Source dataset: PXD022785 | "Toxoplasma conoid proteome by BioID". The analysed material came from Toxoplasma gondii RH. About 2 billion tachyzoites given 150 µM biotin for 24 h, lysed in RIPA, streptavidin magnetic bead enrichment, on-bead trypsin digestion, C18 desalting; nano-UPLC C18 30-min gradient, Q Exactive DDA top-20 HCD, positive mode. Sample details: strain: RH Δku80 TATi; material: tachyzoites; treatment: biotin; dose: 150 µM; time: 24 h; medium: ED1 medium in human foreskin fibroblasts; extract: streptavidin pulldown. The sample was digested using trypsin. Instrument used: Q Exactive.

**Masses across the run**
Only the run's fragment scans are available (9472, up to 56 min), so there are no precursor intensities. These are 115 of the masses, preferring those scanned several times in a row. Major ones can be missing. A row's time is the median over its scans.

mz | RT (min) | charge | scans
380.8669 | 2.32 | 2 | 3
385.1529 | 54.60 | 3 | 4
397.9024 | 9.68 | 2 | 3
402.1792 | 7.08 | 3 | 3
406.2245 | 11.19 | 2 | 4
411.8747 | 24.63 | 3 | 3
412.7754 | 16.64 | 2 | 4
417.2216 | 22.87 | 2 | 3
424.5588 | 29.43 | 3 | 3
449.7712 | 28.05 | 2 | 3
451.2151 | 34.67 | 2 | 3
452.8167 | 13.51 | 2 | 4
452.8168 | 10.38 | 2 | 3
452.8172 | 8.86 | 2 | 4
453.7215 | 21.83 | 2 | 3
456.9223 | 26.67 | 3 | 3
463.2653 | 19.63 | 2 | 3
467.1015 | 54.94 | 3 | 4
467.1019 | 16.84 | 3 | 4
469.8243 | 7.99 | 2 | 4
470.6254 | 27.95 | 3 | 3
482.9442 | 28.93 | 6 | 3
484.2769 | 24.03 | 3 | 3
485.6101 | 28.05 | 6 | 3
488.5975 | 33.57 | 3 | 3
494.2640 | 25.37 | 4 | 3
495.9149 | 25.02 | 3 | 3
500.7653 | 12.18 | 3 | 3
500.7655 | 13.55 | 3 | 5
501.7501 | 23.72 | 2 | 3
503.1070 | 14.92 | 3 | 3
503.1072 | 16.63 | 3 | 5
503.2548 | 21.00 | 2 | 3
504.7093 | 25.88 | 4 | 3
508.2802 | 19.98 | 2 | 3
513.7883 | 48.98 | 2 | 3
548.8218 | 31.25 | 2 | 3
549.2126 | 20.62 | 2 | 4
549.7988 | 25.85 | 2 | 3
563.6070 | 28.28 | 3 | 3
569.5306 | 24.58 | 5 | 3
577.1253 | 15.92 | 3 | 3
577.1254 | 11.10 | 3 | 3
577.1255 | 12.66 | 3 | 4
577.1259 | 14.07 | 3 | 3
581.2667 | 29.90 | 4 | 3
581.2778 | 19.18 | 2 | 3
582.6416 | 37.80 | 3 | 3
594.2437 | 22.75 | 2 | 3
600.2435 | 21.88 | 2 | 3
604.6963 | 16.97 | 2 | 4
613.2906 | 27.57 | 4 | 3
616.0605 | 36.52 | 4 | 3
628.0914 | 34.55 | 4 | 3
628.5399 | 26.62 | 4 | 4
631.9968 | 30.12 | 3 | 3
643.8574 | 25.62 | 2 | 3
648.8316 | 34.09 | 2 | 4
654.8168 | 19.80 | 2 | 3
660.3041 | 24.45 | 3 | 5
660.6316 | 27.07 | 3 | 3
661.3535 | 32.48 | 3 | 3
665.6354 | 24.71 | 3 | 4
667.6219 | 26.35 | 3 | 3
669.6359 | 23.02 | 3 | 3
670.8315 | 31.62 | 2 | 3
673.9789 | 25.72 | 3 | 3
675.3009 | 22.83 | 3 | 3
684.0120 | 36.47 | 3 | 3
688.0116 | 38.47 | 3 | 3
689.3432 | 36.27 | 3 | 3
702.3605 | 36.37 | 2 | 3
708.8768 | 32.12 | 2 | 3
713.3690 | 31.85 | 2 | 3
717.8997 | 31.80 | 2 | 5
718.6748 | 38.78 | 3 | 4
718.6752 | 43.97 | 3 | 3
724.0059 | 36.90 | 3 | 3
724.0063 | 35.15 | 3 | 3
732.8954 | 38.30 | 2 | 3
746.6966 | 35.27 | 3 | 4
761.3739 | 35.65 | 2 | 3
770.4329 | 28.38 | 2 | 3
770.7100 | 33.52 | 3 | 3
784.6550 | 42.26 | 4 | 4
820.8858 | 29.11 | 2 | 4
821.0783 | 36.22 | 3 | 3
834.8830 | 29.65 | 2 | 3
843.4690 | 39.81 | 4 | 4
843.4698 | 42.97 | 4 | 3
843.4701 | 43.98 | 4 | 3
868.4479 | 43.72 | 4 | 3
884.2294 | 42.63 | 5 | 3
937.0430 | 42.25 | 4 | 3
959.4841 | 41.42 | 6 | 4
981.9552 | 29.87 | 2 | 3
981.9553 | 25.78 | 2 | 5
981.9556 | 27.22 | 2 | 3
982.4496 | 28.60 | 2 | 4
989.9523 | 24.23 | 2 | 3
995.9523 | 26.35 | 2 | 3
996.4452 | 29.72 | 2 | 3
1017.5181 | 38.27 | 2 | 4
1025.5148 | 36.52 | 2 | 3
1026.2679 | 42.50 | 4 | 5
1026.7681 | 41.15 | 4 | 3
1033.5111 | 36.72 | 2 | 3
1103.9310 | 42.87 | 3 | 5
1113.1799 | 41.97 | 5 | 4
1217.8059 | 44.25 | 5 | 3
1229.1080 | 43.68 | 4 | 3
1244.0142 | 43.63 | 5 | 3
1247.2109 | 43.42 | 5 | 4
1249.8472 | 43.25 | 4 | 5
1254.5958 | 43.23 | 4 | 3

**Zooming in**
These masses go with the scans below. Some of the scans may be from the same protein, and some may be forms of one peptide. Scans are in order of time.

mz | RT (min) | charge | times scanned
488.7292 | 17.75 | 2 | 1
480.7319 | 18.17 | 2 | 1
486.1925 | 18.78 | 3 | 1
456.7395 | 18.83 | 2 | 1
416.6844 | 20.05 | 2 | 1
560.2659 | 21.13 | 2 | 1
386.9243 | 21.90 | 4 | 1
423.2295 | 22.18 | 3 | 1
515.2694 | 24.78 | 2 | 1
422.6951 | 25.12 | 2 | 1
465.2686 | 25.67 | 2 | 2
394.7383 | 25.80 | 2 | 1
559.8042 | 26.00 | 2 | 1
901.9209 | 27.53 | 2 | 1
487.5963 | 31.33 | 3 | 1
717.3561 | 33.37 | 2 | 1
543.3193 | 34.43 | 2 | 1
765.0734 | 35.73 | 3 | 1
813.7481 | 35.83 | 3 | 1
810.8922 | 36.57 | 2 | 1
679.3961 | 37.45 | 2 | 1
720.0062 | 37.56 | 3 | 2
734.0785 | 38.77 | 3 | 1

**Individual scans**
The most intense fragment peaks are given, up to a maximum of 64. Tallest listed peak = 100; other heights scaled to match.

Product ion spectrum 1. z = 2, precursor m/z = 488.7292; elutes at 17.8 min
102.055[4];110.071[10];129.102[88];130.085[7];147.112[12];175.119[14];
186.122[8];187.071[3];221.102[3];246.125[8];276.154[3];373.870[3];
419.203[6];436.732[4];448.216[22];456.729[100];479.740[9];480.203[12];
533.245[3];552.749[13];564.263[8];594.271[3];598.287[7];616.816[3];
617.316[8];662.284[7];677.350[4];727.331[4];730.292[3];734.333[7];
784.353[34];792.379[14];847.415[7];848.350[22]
Sequence: KGEENPM(ox)R (confidence 0.90)
What each peak is:
m/z 102.055: Imm-E
m/z 175.119: y1
m/z 186.122: b2
m/z 419.203: y3
m/z 456.729: precursor-CH4SO^2
m/z 533.245: y4
m/z 598.287: y5-CH4SO
m/z 662.284: y5
m/z 727.331: y6-CH4SO
m/z 784.353: y7-CH4SO
m/z 848.350: y7

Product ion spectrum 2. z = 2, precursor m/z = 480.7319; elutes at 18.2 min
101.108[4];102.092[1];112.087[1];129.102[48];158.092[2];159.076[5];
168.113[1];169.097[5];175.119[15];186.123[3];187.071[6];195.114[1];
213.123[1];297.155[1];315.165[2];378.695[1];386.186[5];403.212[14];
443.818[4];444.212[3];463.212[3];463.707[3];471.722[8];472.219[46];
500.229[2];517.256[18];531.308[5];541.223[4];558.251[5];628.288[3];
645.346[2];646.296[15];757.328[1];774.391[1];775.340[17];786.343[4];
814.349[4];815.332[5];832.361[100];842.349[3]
Relative to scan 1, this peptide measures about 15.99 Da lighter. Shared peaks include that scan's b2 and y1. Moved by the same mass: that scan's y3 to 403.212, y4 to 517.256, y5 to 646.296, y7 to 832.361.
Sequence: KGEENPMR (confidence 0.99)
What each peak is:
m/z 101.108: a1
m/z 112.087: Imm-R-NH3
m/z 158.092: y1-NH3
m/z 159.076: int. GE-CO
m/z 168.113: b2-H2O
m/z 169.097: b2-NH3
m/z 175.119: y1
m/z 186.123: b2
m/z 187.071: int. GE
m/z 297.155: b3-H2O
m/z 315.165: b3
m/z 386.186: y3-NH3
m/z 403.212: y3
m/z 444.212: b4
m/z 471.722: precursor-H2O^2
m/z 472.219: precursor-NH3^2
m/z 500.229: y4-NH3
m/z 517.256: y4
m/z 541.223: b5-NH3
m/z 558.251: b5
m/z 628.288: y5-H2O
m/z 646.296: y5
m/z 757.328: y6-H2O
m/z 775.340: y6
m/z 786.343: b7
m/z 814.349: y7-H2O
m/z 815.332: y7-NH3
m/z 832.361: y7

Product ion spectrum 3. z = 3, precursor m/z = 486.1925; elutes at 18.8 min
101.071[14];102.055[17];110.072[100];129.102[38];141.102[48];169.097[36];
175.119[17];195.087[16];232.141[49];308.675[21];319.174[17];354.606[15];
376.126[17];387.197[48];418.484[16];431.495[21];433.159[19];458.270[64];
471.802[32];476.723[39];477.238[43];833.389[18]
Sequence: unassigned

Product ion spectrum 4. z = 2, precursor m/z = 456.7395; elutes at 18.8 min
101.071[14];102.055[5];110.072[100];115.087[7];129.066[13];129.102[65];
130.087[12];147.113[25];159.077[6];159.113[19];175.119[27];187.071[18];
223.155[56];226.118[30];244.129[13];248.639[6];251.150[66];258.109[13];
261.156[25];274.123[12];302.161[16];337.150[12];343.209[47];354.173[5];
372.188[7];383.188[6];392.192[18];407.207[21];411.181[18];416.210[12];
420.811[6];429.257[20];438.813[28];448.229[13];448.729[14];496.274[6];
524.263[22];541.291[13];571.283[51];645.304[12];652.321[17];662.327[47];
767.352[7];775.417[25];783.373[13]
Sequence: HLC(cam)IQNK (confidence 0.99)
What each peak is:
m/z 101.071: Imm-Q
m/z 110.072: Imm-H
m/z 129.102: y1-H2O
m/z 130.087: y1-NH3
m/z 147.113: y1
m/z 223.155: a2
m/z 244.129: y2-NH3
m/z 251.150: b2
m/z 261.156: y2
m/z 274.123: int. LC(cam)
m/z 372.188: y3-NH3
m/z 383.188: a3
m/z 411.181: b3
m/z 448.229: precursor-NH3^2
m/z 448.729: precursor-NH3^2+i
m/z 524.263: b4
m/z 645.304: y5-NH3
m/z 652.321: b5
m/z 662.327: y5
m/z 775.417: y6

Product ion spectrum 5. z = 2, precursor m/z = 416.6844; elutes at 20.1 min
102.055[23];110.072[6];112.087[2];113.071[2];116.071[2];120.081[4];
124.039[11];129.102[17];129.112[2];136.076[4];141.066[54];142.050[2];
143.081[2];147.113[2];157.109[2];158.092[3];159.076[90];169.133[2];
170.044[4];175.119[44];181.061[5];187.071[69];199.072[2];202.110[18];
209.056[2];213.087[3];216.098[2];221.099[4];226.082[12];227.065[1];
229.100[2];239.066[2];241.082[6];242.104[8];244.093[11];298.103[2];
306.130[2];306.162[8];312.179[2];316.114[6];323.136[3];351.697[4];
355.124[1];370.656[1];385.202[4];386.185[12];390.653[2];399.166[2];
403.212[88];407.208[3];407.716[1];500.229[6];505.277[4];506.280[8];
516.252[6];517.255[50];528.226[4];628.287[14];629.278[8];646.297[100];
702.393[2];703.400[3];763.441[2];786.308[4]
Relative to scan 2, this peptide measures about 128.10 Da lighter. Shared peaks include scan 2's y1, y3, y4 and y5. Shifted by that mass: scan 2's b3 to 187.071 (b2 here), b4 to 316.114 (b3 here).
Sequence: GEENPMR (confidence 0.99)
What each peak is:
m/z 102.055: Imm-E
m/z 112.087: Imm-R-NH3
m/z 129.112: Imm-R
m/z 157.109: y1-H2O
m/z 158.092: y1-NH3
m/z 159.076: a2
m/z 175.119: y1
m/z 187.071: b2
m/z 216.098: int. EN-CO
m/z 226.082: int. EN-H2O
m/z 229.100: int. PM
m/z 244.093: int. EN
m/z 298.103: b3-H2O
m/z 306.162: y2
m/z 316.114: b3
m/z 385.202: y3-H2O
m/z 386.185: y3-NH3
m/z 403.212: y3
m/z 500.229: y4-NH3
m/z 517.255: y4
m/z 628.287: y5-H2O
m/z 646.297: y5

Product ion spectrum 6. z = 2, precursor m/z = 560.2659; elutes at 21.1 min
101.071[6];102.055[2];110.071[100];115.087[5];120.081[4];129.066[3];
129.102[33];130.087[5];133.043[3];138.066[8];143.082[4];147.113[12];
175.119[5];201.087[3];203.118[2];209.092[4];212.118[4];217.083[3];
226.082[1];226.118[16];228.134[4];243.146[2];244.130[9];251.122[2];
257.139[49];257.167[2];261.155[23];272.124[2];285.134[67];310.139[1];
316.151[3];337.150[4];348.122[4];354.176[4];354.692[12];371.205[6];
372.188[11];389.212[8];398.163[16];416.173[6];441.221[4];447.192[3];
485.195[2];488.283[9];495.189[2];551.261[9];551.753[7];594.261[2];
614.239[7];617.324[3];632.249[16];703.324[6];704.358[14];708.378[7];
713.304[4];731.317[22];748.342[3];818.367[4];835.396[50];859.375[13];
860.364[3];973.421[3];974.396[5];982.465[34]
Sequence: HFMSEVQNK (confidence 0.99)
What each peak is:
m/z 101.071: Imm-Q
m/z 102.055: Imm-E
m/z 110.071: Imm-H
m/z 120.081: Imm-F
m/z 129.102: y1-H2O
m/z 130.087: y1-NH3
m/z 147.113: y1
m/z 217.083: int. SE
m/z 228.134: int. VQ
m/z 243.146: y2-H2O
m/z 244.130: y2-NH3
m/z 257.139: a2
m/z 261.155: y2
m/z 285.134: b2
m/z 316.151: int. SEV
m/z 348.122: int. MSE
m/z 371.205: y3-H2O
m/z 372.188: y3-NH3
m/z 389.212: y3
m/z 398.163: b3-H2O
m/z 416.173: b3
m/z 447.192: int. MSEV
m/z 485.195: b4-H2O
m/z 488.283: y4
m/z 495.189: int. FMSE
m/z 551.261: precursor-H2O^2
m/z 551.753: precursor-NH3^2
m/z 614.239: b5-H2O
m/z 617.324: y5
m/z 632.249: b5
m/z 703.324: a6
m/z 704.358: y6
m/z 713.304: b6-H2O
m/z 731.317: b6
m/z 818.367: y7-NH3
m/z 835.396: y7
m/z 859.375: b7
m/z 973.421: b8
m/z 982.465: y8

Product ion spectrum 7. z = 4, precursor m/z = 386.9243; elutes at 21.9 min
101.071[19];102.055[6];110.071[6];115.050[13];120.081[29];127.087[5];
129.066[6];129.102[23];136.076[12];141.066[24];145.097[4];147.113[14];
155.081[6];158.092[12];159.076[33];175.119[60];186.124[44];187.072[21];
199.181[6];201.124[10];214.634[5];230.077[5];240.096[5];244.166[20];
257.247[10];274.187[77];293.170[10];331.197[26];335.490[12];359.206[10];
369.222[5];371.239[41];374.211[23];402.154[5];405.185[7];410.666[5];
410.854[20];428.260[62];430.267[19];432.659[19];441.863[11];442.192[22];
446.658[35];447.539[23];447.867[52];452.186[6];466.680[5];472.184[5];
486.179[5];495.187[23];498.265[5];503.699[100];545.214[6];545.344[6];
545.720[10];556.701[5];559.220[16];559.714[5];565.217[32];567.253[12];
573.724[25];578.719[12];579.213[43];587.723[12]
Sequence: unknown

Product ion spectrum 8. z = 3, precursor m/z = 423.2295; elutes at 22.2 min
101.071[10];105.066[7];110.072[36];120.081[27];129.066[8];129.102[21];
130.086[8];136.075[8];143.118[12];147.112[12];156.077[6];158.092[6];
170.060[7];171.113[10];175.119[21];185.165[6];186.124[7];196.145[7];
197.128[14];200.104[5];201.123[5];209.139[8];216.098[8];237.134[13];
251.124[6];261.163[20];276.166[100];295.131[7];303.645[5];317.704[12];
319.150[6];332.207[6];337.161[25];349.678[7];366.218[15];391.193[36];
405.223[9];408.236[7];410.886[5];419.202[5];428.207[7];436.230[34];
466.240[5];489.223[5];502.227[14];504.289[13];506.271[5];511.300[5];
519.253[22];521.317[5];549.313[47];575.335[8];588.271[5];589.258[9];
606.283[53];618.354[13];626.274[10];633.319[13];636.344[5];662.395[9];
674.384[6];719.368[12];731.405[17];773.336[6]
Sequence: AQHVLLSQDTR (confidence 0.99)
What each peak is:
m/z 101.071: Imm-Q
m/z 110.072: Imm-H
m/z 158.092: y1-NH3
m/z 175.119: y1
m/z 200.104: b2
m/z 201.123: int. LS
m/z 209.139: int. HV-CO
m/z 216.098: int. SQ
m/z 237.134: int. HV
m/z 251.124: y4-H2O^2
m/z 276.166: y2
m/z 295.131: y5-NH3^2
m/z 303.645: y5^2
m/z 319.150: b3-H2O
m/z 337.161: b3
m/z 391.193: y3
m/z 408.236: a4
m/z 419.202: b4-NH3
m/z 436.230: b4
m/z 502.227: y4-NH3
m/z 519.253: y4
m/z 521.317: a5
m/z 549.313: b5
m/z 588.271: y5-H2O
m/z 589.258: y5-NH3
m/z 606.283: y5
m/z 662.395: b6
m/z 719.368: y6

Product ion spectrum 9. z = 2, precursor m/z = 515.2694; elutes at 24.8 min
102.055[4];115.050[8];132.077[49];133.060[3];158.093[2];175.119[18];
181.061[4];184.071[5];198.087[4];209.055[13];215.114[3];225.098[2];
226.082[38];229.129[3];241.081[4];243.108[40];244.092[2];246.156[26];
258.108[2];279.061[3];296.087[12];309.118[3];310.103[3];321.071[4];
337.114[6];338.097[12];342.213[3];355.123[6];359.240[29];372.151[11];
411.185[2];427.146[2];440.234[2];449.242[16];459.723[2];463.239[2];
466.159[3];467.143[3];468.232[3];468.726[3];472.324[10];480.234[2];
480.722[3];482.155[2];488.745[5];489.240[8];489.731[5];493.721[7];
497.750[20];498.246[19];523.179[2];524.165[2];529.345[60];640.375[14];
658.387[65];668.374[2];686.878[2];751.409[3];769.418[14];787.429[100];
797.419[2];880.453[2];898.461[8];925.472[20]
Sequence: NQEEGLIAR (confidence 0.99)
What each peak is:
m/z 102.055: Imm-E
m/z 158.093: y1-NH3
m/z 175.119: y1
m/z 215.114: a2
m/z 225.098: b2-H2O
m/z 226.082: b2-NH3
m/z 229.129: y2-NH3
m/z 243.108: b2
m/z 246.156: y2
m/z 258.108: int. QE
m/z 342.213: y3-NH3
m/z 355.123: b3-NH3
m/z 359.240: y3
m/z 372.151: b3
m/z 449.242: y8-H2O^2
m/z 472.324: y4
m/z 529.345: y5
m/z 640.375: y6-H2O
m/z 658.387: y6
m/z 769.418: y7-H2O
m/z 787.429: y7
m/z 898.461: y8-NH3

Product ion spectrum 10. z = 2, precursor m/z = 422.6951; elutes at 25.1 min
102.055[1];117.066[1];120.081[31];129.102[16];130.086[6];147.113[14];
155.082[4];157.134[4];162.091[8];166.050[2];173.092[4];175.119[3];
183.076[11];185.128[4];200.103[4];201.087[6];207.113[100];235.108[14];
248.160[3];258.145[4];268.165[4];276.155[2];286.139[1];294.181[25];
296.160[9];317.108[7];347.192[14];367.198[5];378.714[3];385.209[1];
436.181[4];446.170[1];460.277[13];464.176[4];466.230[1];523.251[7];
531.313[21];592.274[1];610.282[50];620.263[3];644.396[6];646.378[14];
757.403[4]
Sequence: SFSGGDFK (confidence 0.99)
What each peak is:
m/z 120.081: Imm-F
m/z 129.102: y1-H2O
m/z 130.086: y1-NH3
m/z 147.113: y1
m/z 207.113: a2
m/z 235.108: b2
m/z 294.181: y2
m/z 317.108: int. SGGD
m/z 436.181: b5
m/z 466.230: y4
m/z 523.251: y5
m/z 592.274: y6-H2O
m/z 610.282: y6

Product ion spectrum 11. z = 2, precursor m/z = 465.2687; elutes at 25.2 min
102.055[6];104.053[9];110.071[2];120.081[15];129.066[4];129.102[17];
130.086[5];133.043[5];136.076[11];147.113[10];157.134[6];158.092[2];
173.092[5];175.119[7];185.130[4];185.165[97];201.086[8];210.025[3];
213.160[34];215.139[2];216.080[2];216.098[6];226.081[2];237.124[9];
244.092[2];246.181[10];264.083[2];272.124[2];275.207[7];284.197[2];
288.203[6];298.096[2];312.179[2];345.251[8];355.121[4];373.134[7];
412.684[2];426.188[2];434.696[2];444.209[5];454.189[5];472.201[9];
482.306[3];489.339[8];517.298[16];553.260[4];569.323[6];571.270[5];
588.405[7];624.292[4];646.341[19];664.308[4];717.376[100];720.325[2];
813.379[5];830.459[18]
Sequence: VLAEGDVVK (confidence 0.99)
What each peak is:
m/z 102.055: Imm-E
m/z 129.102: y1-H2O
m/z 130.086: y1-NH3
m/z 147.113: y1
m/z 157.134: int. LA-CO
m/z 173.092: int. AE-CO
m/z 185.130: int. LA
m/z 185.165: a2
m/z 201.086: int. AE
m/z 213.160: b2
m/z 246.181: y2
m/z 272.124: int. GDV
m/z 284.197: b3
m/z 345.251: y3
m/z 373.134: int. AEGD
m/z 517.298: y5
m/z 646.341: y6
m/z 717.376: y7
m/z 830.459: y8

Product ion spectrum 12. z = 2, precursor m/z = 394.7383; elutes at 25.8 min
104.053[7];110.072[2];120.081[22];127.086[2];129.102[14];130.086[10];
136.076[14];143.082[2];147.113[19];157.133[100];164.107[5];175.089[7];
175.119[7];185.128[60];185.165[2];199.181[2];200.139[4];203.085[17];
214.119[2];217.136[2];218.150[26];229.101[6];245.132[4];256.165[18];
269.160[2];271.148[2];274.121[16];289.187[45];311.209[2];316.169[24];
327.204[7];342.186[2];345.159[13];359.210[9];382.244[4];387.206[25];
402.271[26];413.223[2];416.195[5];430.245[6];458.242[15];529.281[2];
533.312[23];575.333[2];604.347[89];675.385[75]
Sequence: LAAMIAAK (confidence 0.99)
What each peak is:
m/z 104.053: Imm-M
m/z 129.102: y1-H2O
m/z 130.086: y1-NH3
m/z 143.082: int. AA
m/z 147.113: y1
m/z 157.133: a2
m/z 175.089: int. AM-CO
m/z 185.128: b2
m/z 200.139: y2-H2O
m/z 203.085: int. AM
m/z 217.136: int. MI-CO
m/z 218.150: y2
m/z 245.132: int. MI
m/z 256.165: b3
m/z 274.121: int. AAM
m/z 289.187: y3
m/z 316.169: int. AMI
m/z 359.210: a4
m/z 387.206: b4
m/z 402.271: y4
m/z 533.312: y5
m/z 604.347: y6
m/z 675.385: y7

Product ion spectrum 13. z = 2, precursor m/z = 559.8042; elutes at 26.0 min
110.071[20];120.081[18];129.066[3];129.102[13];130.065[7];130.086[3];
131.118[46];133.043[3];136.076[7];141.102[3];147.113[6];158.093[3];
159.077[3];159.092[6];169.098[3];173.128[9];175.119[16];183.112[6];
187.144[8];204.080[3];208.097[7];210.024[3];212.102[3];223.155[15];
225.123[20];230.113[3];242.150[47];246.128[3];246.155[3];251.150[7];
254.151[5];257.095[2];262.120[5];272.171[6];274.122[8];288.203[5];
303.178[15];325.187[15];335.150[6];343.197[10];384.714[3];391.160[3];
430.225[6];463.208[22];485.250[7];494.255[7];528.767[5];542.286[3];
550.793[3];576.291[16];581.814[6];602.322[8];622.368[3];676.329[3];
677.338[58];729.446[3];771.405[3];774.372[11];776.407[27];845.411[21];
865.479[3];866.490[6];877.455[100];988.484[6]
Sequence: LQTVTIQC(cam)R (confidence 0.99)
What each peak is:
m/z 133.043: Imm-C(cam)
m/z 158.093: y1-NH3
m/z 175.119: y1
m/z 212.102: int. QT-H2O
m/z 225.123: b2-NH3
m/z 230.113: int. QT
m/z 242.150: b2
m/z 325.187: b3-H2O
m/z 335.150: y2
m/z 343.197: b3
m/z 430.225: y7-H2O^2
m/z 463.208: y3
m/z 494.255: y8-H2O^2
m/z 550.793: precursor-H2O^2
m/z 576.291: y4
m/z 677.338: y5
m/z 776.407: y6
m/z 877.455: y7
m/z 988.484: y8-NH3

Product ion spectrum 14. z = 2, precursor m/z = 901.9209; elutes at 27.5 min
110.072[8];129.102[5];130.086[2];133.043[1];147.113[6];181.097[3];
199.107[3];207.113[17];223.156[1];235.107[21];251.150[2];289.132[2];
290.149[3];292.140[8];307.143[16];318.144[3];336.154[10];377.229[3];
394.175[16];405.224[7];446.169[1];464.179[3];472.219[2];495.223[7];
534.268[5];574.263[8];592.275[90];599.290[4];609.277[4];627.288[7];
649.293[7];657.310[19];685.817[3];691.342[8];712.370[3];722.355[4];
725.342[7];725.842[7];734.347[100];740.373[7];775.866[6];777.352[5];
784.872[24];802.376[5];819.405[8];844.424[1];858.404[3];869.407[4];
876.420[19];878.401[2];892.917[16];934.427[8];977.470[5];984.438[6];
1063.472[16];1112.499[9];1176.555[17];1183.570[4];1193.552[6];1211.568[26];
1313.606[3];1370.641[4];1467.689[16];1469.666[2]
Sequence: SFTPGHLEDQVPTSC(cam)K (confidence 0.99)
What each peak is:
m/z 110.072: Imm-H
m/z 129.102: y1-H2O
m/z 130.086: y1-NH3
m/z 133.043: Imm-C(cam)
m/z 147.113: y1
m/z 181.097: int. TP-H2O
m/z 199.107: int. TP
m/z 207.113: a2
m/z 223.156: int. HL-CO
m/z 235.107: b2
m/z 251.150: int. HL
m/z 289.132: y2-H2O
m/z 292.140: int. PGH
m/z 307.143: y2
m/z 318.144: b3-H2O
m/z 336.154: b3
m/z 394.175: y3
m/z 405.224: int. PGHL
m/z 446.169: int. PTSC(cam)
m/z 472.219: b5-H2O
m/z 495.223: y4
m/z 534.268: int. PGHLE
m/z 574.263: y5-H2O
m/z 592.275: y5
m/z 599.290: a6
m/z 609.277: b6-H2O
m/z 627.288: b6
m/z 649.293: int. PGHLED
m/z 657.310: y11^2
m/z 685.817: y12^2
m/z 691.342: y6
m/z 722.355: b7-H2O
m/z 725.342: y13-H2O^2
m/z 725.842: y13-H2O^2+i
m/z 734.347: y13^2
m/z 740.373: b7
m/z 775.866: y14-H2O^2
m/z 784.872: y14^2
m/z 802.376: y7-NH3
m/z 819.405: y7
m/z 858.404: y15^2
m/z 869.407: b8
m/z 892.917: precursor-H2O^2
m/z 934.427: y8
m/z 984.438: b9
m/z 1063.472: y9
m/z 1112.499: b10
m/z 1176.555: y10
m/z 1183.570: a11
m/z 1193.552: b11-H2O
m/z 1211.568: b11
m/z 1313.606: y11
m/z 1370.641: y12
m/z 1467.689: y13

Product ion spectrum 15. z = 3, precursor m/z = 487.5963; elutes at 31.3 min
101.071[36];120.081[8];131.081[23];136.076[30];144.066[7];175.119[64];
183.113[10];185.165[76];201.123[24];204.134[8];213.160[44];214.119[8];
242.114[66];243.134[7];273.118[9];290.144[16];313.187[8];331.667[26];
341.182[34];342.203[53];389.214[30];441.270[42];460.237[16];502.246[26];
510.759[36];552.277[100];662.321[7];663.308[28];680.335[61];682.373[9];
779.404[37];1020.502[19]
Sequence: not identified

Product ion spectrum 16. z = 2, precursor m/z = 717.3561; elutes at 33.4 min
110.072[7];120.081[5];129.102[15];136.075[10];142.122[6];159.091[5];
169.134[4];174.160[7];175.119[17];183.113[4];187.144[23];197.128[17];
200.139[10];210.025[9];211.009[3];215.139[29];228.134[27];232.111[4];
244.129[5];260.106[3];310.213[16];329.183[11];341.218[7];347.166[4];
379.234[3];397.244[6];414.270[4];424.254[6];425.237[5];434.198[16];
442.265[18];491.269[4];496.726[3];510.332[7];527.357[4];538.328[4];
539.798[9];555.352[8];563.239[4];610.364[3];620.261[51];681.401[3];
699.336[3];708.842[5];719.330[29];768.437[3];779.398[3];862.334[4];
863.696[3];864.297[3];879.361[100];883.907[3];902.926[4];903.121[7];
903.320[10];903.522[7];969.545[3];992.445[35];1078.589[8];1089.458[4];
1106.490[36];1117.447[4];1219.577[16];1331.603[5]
Sequence: LTLNIC(cam)VGESGDR (confidence 0.99)
What each peak is:
m/z 175.119: y1
m/z 187.144: a2
m/z 197.128: b2-H2O
m/z 200.139: int. LN-CO
m/z 215.139: b2
m/z 228.134: int. LN
m/z 232.111: int. C(cam)V-CO
m/z 260.106: int. C(cam)V
m/z 310.213: b3-H2O
m/z 329.183: int. TLN
m/z 341.218: int. LNI
m/z 347.166: y3
m/z 414.270: a4
m/z 424.254: b4-H2O
m/z 425.237: b4-NH3
m/z 434.198: y4
m/z 442.265: b4
m/z 496.726: y9^2
m/z 527.357: a5
m/z 538.328: b5-NH3
m/z 555.352: b5
m/z 563.239: y5
m/z 620.261: y6
m/z 708.842: precursor-NH3^2
m/z 719.330: y7
m/z 862.334: y8-NH3
m/z 879.361: y8
m/z 992.445: y9
m/z 1089.458: y10-NH3
m/z 1106.490: y10
m/z 1219.577: y11

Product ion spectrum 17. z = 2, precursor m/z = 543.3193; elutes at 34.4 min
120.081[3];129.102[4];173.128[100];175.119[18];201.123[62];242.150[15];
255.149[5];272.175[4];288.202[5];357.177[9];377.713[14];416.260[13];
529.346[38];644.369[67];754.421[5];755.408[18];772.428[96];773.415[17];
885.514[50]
Sequence: SLIQDIQLR (confidence 0.99)
What each peak is:
m/z 173.128: a2
m/z 175.119: y1
m/z 201.123: b2
m/z 242.150: int. IQ
m/z 288.202: y2
m/z 357.177: int. IQD
m/z 377.713: y6-H2O^2
m/z 416.260: y3
m/z 529.346: y4
m/z 644.369: y5
m/z 754.421: y6-H2O
m/z 755.408: y6-NH3
m/z 772.428: y6
m/z 885.514: y7

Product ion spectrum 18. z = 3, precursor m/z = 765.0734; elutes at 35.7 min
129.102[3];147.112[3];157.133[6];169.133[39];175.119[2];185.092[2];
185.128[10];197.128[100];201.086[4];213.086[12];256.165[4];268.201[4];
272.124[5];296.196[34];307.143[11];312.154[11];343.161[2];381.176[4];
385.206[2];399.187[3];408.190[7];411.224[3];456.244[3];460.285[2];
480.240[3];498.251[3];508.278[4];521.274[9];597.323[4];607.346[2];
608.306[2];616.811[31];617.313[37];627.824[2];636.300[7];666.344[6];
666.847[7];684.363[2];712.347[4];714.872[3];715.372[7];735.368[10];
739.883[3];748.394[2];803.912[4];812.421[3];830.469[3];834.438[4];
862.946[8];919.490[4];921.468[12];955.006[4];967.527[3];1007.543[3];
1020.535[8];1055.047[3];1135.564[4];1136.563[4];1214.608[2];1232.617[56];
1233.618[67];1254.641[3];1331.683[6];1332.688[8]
Sequence: LAAEALTQQLTDAHQEIATLR (confidence 0.90)
What each peak is:
m/z 157.133: a2
m/z 175.119: y1
m/z 185.128: b2
m/z 256.165: b3
m/z 385.206: b4
m/z 456.244: b5
m/z 460.285: y4
m/z 627.824: y11^2
m/z 684.363: y12^2
m/z 739.883: y13-NH3^2
m/z 748.394: y13^2
m/z 803.912: y14-NH3^2
m/z 812.421: y14^2
m/z 830.469: y7
m/z 862.946: y15^2
m/z 919.490: y16^2
m/z 955.006: y17^2
m/z 967.527: y8
m/z 1055.047: y19^2
m/z 1136.563: y10-NH3
m/z 1254.641: y11
Likely interfering peptide: VPVPDVSVVDLTC(cam)K [z=2] - y1 147.112, b2 197.128, b3 296.196, y2 307.143, y3 408.190, b5 508.278, y4 521.274, b6 607.346, y5 636.300, y6 735.368, y7 834.438, y8 921.468, b10 1007.543, y9 1020.535, y10 1135.564, y11 1232.617, y12 1331.683

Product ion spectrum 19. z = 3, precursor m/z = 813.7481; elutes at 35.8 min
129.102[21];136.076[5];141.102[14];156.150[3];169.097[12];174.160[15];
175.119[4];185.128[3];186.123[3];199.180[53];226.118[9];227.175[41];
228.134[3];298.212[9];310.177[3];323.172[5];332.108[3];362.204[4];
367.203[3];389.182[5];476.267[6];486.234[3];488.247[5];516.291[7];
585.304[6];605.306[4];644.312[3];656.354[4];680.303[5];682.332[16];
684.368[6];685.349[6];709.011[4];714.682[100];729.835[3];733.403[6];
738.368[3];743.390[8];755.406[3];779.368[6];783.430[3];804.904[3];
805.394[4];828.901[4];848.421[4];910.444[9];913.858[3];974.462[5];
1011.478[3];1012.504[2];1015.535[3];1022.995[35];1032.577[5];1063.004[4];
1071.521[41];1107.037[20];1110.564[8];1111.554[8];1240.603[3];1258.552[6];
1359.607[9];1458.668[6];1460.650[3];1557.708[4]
Sequence: LIAPPQYVVVTSC(cam)YDKELGMR (confidence 0.99)
What each peak is:
m/z 136.076: Imm-Y
m/z 141.102: int. AP-CO
m/z 169.097: int. AP
m/z 175.119: y1
m/z 185.128: int. IA
m/z 199.180: a2
m/z 226.118: int. PQ
m/z 227.175: b2
m/z 298.212: b3
m/z 323.172: int. PPQ
m/z 362.204: int. YVV
m/z 367.203: y6^2
m/z 389.182: int. PQY
m/z 476.267: y4
m/z 486.234: int. PPQY
m/z 488.247: int. PQYV
m/z 585.304: int. PPQYV
m/z 605.306: y5
m/z 680.303: y11^2
m/z 684.368: int. PPQYVV
m/z 714.682: y18^3
m/z 729.835: y12^2
m/z 733.403: y6
m/z 779.368: y13^2
m/z 783.430: b7
m/z 828.901: y14^2
m/z 848.421: y7
m/z 910.444: y15^2
m/z 974.462: y16^2
m/z 1011.478: y8
m/z 1022.995: y17^2
m/z 1063.004: y18-NH3^2
m/z 1071.521: y18^2
m/z 1107.037: y19^2
m/z 1258.552: y10
m/z 1359.607: y11
m/z 1458.668: y12

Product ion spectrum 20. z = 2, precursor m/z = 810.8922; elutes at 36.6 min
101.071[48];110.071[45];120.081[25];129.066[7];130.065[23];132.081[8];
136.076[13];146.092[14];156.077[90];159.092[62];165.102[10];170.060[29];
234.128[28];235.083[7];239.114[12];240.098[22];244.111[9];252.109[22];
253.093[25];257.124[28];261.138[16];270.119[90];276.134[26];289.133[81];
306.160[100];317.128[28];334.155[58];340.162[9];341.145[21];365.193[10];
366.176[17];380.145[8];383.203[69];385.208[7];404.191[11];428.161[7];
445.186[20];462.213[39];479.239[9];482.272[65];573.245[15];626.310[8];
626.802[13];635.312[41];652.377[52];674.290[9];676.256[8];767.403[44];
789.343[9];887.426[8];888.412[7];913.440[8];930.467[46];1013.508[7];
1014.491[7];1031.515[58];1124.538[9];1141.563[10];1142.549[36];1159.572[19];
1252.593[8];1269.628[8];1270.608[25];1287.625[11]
Sequence: WFQQTYDGIVLNH (confidence 0.99)
What each peak is:
m/z 101.071: Imm-Q
m/z 110.071: Imm-H
m/z 120.081: Imm-F
m/z 136.076: Imm-Y
m/z 156.077: y1
m/z 159.092: Imm-W
m/z 252.109: y2-H2O
m/z 253.093: y2-NH3
m/z 257.124: int. QQ
m/z 270.119: y2
m/z 276.134: int. FQ
m/z 306.160: a2
m/z 334.155: b2
m/z 365.193: y3-H2O
m/z 366.176: y3-NH3
m/z 380.145: int. TYD
m/z 383.203: y3
m/z 385.208: int. DGIV
m/z 404.191: int. FQQ
m/z 445.186: b3-NH3
m/z 462.213: b3
m/z 482.272: y4
m/z 573.245: b4-NH3
m/z 635.312: y11-H2O^2
m/z 652.377: y6
m/z 674.290: b5-NH3
m/z 767.403: y7
m/z 913.440: y8-NH3
m/z 930.467: y8
m/z 1013.508: y9-H2O
m/z 1014.491: y9-NH3
m/z 1031.515: y9
m/z 1141.563: y10-H2O
m/z 1142.549: y10-NH3
m/z 1159.572: y10
m/z 1269.628: y11-H2O
m/z 1270.608: y11-NH3
m/z 1287.625: y11

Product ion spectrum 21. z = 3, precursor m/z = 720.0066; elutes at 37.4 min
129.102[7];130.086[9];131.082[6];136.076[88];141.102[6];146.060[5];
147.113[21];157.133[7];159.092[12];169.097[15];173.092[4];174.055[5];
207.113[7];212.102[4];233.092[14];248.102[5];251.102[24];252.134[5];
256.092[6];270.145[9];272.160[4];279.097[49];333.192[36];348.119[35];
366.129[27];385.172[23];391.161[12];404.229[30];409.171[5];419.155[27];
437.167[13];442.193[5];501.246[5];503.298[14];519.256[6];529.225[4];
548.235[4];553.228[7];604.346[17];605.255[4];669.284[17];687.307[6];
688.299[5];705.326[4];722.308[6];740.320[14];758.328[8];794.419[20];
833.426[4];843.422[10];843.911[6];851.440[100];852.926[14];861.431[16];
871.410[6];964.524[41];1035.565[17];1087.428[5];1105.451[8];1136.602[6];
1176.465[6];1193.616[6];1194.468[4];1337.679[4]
Sequence: unidentified

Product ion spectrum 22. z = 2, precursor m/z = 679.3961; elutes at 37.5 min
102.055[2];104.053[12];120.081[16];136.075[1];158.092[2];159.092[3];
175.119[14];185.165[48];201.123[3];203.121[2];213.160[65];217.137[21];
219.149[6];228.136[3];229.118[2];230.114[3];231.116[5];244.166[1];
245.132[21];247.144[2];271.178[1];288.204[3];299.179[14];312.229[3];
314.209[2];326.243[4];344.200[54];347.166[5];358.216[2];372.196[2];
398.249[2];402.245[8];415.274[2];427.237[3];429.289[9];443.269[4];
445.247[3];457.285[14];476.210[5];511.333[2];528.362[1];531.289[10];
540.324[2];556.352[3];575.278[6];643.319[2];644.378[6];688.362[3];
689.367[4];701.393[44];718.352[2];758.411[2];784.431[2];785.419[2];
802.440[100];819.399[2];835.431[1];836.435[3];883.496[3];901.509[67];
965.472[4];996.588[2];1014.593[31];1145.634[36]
Sequence: LVMLVTGIENIR (confidence 0.99)
What each peak is:
m/z 102.055: Imm-E
m/z 104.053: Imm-M
m/z 158.092: y1-NH3
m/z 175.119: y1
m/z 185.165: a2
m/z 201.123: int. VT
m/z 203.121: int. VM-CO
m/z 213.160: b2
m/z 217.137: int. ML-CO
m/z 228.136: int. NI
m/z 231.116: int. VM
m/z 245.132: int. ML
m/z 271.178: y2-NH3
m/z 288.204: y2
m/z 314.209: int. LVT
m/z 344.200: b3
m/z 402.245: y3
m/z 429.289: a4
m/z 443.269: int. VMLV
m/z 445.247: int. MLVT
m/z 457.285: b4
m/z 531.289: y4
m/z 556.352: b5
m/z 644.378: y5
m/z 701.393: y6
m/z 784.431: y7-H2O
m/z 785.419: y7-NH3
m/z 802.440: y7
m/z 883.496: y8-H2O
m/z 901.509: y8
m/z 996.588: y9-H2O
m/z 1014.593: y9
m/z 1145.634: y10

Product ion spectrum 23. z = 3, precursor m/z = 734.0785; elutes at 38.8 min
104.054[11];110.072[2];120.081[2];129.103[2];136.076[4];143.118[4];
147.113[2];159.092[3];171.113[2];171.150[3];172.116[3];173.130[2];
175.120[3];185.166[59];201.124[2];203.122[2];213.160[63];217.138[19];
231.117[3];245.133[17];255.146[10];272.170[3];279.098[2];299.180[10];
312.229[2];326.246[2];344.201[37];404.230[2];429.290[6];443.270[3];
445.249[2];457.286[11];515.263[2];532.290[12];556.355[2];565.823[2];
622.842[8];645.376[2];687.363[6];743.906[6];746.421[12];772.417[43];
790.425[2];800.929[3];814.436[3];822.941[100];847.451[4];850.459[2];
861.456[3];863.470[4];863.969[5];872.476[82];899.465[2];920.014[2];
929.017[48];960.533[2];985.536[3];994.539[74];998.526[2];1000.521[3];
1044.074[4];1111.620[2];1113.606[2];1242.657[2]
Against scan 22, the neutral mass is about 842.44 Da heavier. Shared peaks include scan 22's b2, b3, b4, b5 and y1.
Sequence: LVMLVTGIENIRDTIPYPR (confidence 0.99)
What each peak is:
m/z 104.054: Imm-M
m/z 136.076: Imm-Y
m/z 143.118: int. GI-CO
m/z 171.113: int. GI
m/z 173.130: int. VT-CO
m/z 175.120: y1
m/z 185.166: a2
m/z 201.124: int. VT
m/z 203.122: int. VM-CO
m/z 213.160: b2
m/z 217.138: int. ML-CO
m/z 231.117: int. VM
m/z 245.133: int. ML
m/z 255.146: y2-NH3
m/z 272.170: y2
m/z 344.201: b3
m/z 429.290: a4
m/z 443.270: int. VMLV
m/z 445.249: int. MLVT
m/z 457.286: b4
m/z 515.263: y4-NH3
m/z 532.290: y4
m/z 556.355: b5
m/z 565.823: y9^2
m/z 622.842: y10^2
m/z 645.376: y5
m/z 687.363: y11^2
m/z 743.906: y12^2
m/z 746.421: y6
m/z 772.417: y13^2
m/z 814.436: y14-NH3^2
m/z 822.941: y14^2
m/z 861.456: y7
m/z 863.470: y15-H2O^2
m/z 863.969: y15-NH3^2
m/z 872.476: y15^2
m/z 920.014: y16-H2O^2
m/z 929.017: y16^2
m/z 985.536: y17-H2O^2
m/z 994.539: y17^2
m/z 1000.521: y8-NH3
m/z 1044.074: y18^2
m/z 1113.606: y9-NH3

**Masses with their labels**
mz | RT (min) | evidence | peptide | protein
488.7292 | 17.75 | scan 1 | KGEENPM(ox)R | Ribosomal protein L11, putative (B9PJK2)
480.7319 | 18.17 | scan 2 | KGEENPMR | Ribosomal protein L11, putative (B9PJK2)
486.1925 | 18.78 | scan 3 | unknown | -
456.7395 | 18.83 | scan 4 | HLC(cam)IQNK | Uncharacterized protein (V5BB01)
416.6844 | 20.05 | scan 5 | GEENPMR | Ribosomal protein L11, putative (B9PJK2)
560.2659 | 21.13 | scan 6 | HFMSEVQNK | Proliferation-associated protein 2G4, putative (B9QP72)
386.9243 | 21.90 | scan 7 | unknown | -
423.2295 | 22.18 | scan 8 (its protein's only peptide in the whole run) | AQHVLLSQDTR | Casein kinase I (A0A0F7V420) (rests on one peptide)
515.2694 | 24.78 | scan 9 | NQEEGLIAR | asparagine--tRNA ligase (A0A7J6K728)
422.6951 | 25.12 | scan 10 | SFSGGDFK | Eukaryotic translation initiation factor 2 subunit 1 (B9PII8)
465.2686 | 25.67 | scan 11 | VLAEGDVVK | Proliferation-associated protein 2G4, putative (B9QP72)
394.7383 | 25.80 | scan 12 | LAAMIAAK | asparagine--tRNA ligase (A0A7J6K728)
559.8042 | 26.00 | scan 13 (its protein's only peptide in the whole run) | LQTVTIQC(cam)R | DNA helicase (B9PP25) (rests on one peptide)
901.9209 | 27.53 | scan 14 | SFTPGHLEDQVPTSC(cam)K | asparagine--tRNA ligase (A0A7J6K728)
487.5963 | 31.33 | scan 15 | unknown | -
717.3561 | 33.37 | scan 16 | LTLNIC(cam)VGESGDR | Ribosomal protein L11, putative (B9PJK2)
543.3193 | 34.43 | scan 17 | SLIQDIQLR | Eukaryotic translation initiation factor 2 subunit 1 (B9PII8)
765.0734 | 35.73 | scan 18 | LAAEALTQQLTDAHQEIATLR | Uncharacterized protein (V5BB01)
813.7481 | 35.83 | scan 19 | LIAPPQYVVVTSC(cam)YDKELGMR | Eukaryotic translation initiation factor 2 subunit 1 (B9PII8)
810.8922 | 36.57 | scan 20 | WFQQTYDGIVLNH | Ribosomal protein L11, putative (B9PJK2)
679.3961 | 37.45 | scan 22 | LVMLVTGIENIR | asparagine--tRNA ligase (A0A7J6K728)
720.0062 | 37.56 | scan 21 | unknown | -
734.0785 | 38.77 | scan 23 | LVMLVTGIENIRDTIPYPR | asparagine--tRNA ligase (A0A7J6K728)

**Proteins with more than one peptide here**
- Scans 1, 2, 5, 16 and 20: 4 peptides of Ribosomal protein L11, putative (BN1205_093880, B9PJK2). These scans cover residues 4-11, 18-30 and 163-175 of its 175 residues.
- Scans 4 and 18: 2 peptides of Uncharacterized protein (BN1205_068020, V5BB01). These scans cover residues 616-636 and 785-791 of its 1082 residues.
- Scans 6 and 11: 2 peptides of Proliferation-associated protein 2G4, putative (BN1205_109470, B9QP72). These scans cover residues 166-174 and 343-351 of its 462 residues.
- Scans 9, 12, 14, 22 and 23: 5 peptides of asparagine--tRNA ligase (TGRH88_080960, A0A7J6K728). These scans cover residues 143-158, 499-507, 613-620 and 651-669 of its 676 residues.
- Scans 10, 17 and 19: 3 peptides of Eukaryotic translation initiation factor 2 subunit 1 (BN1205_097260, B9PII8). These scans cover residues 187-195, 241-261 and 276-283 of its 347 residues.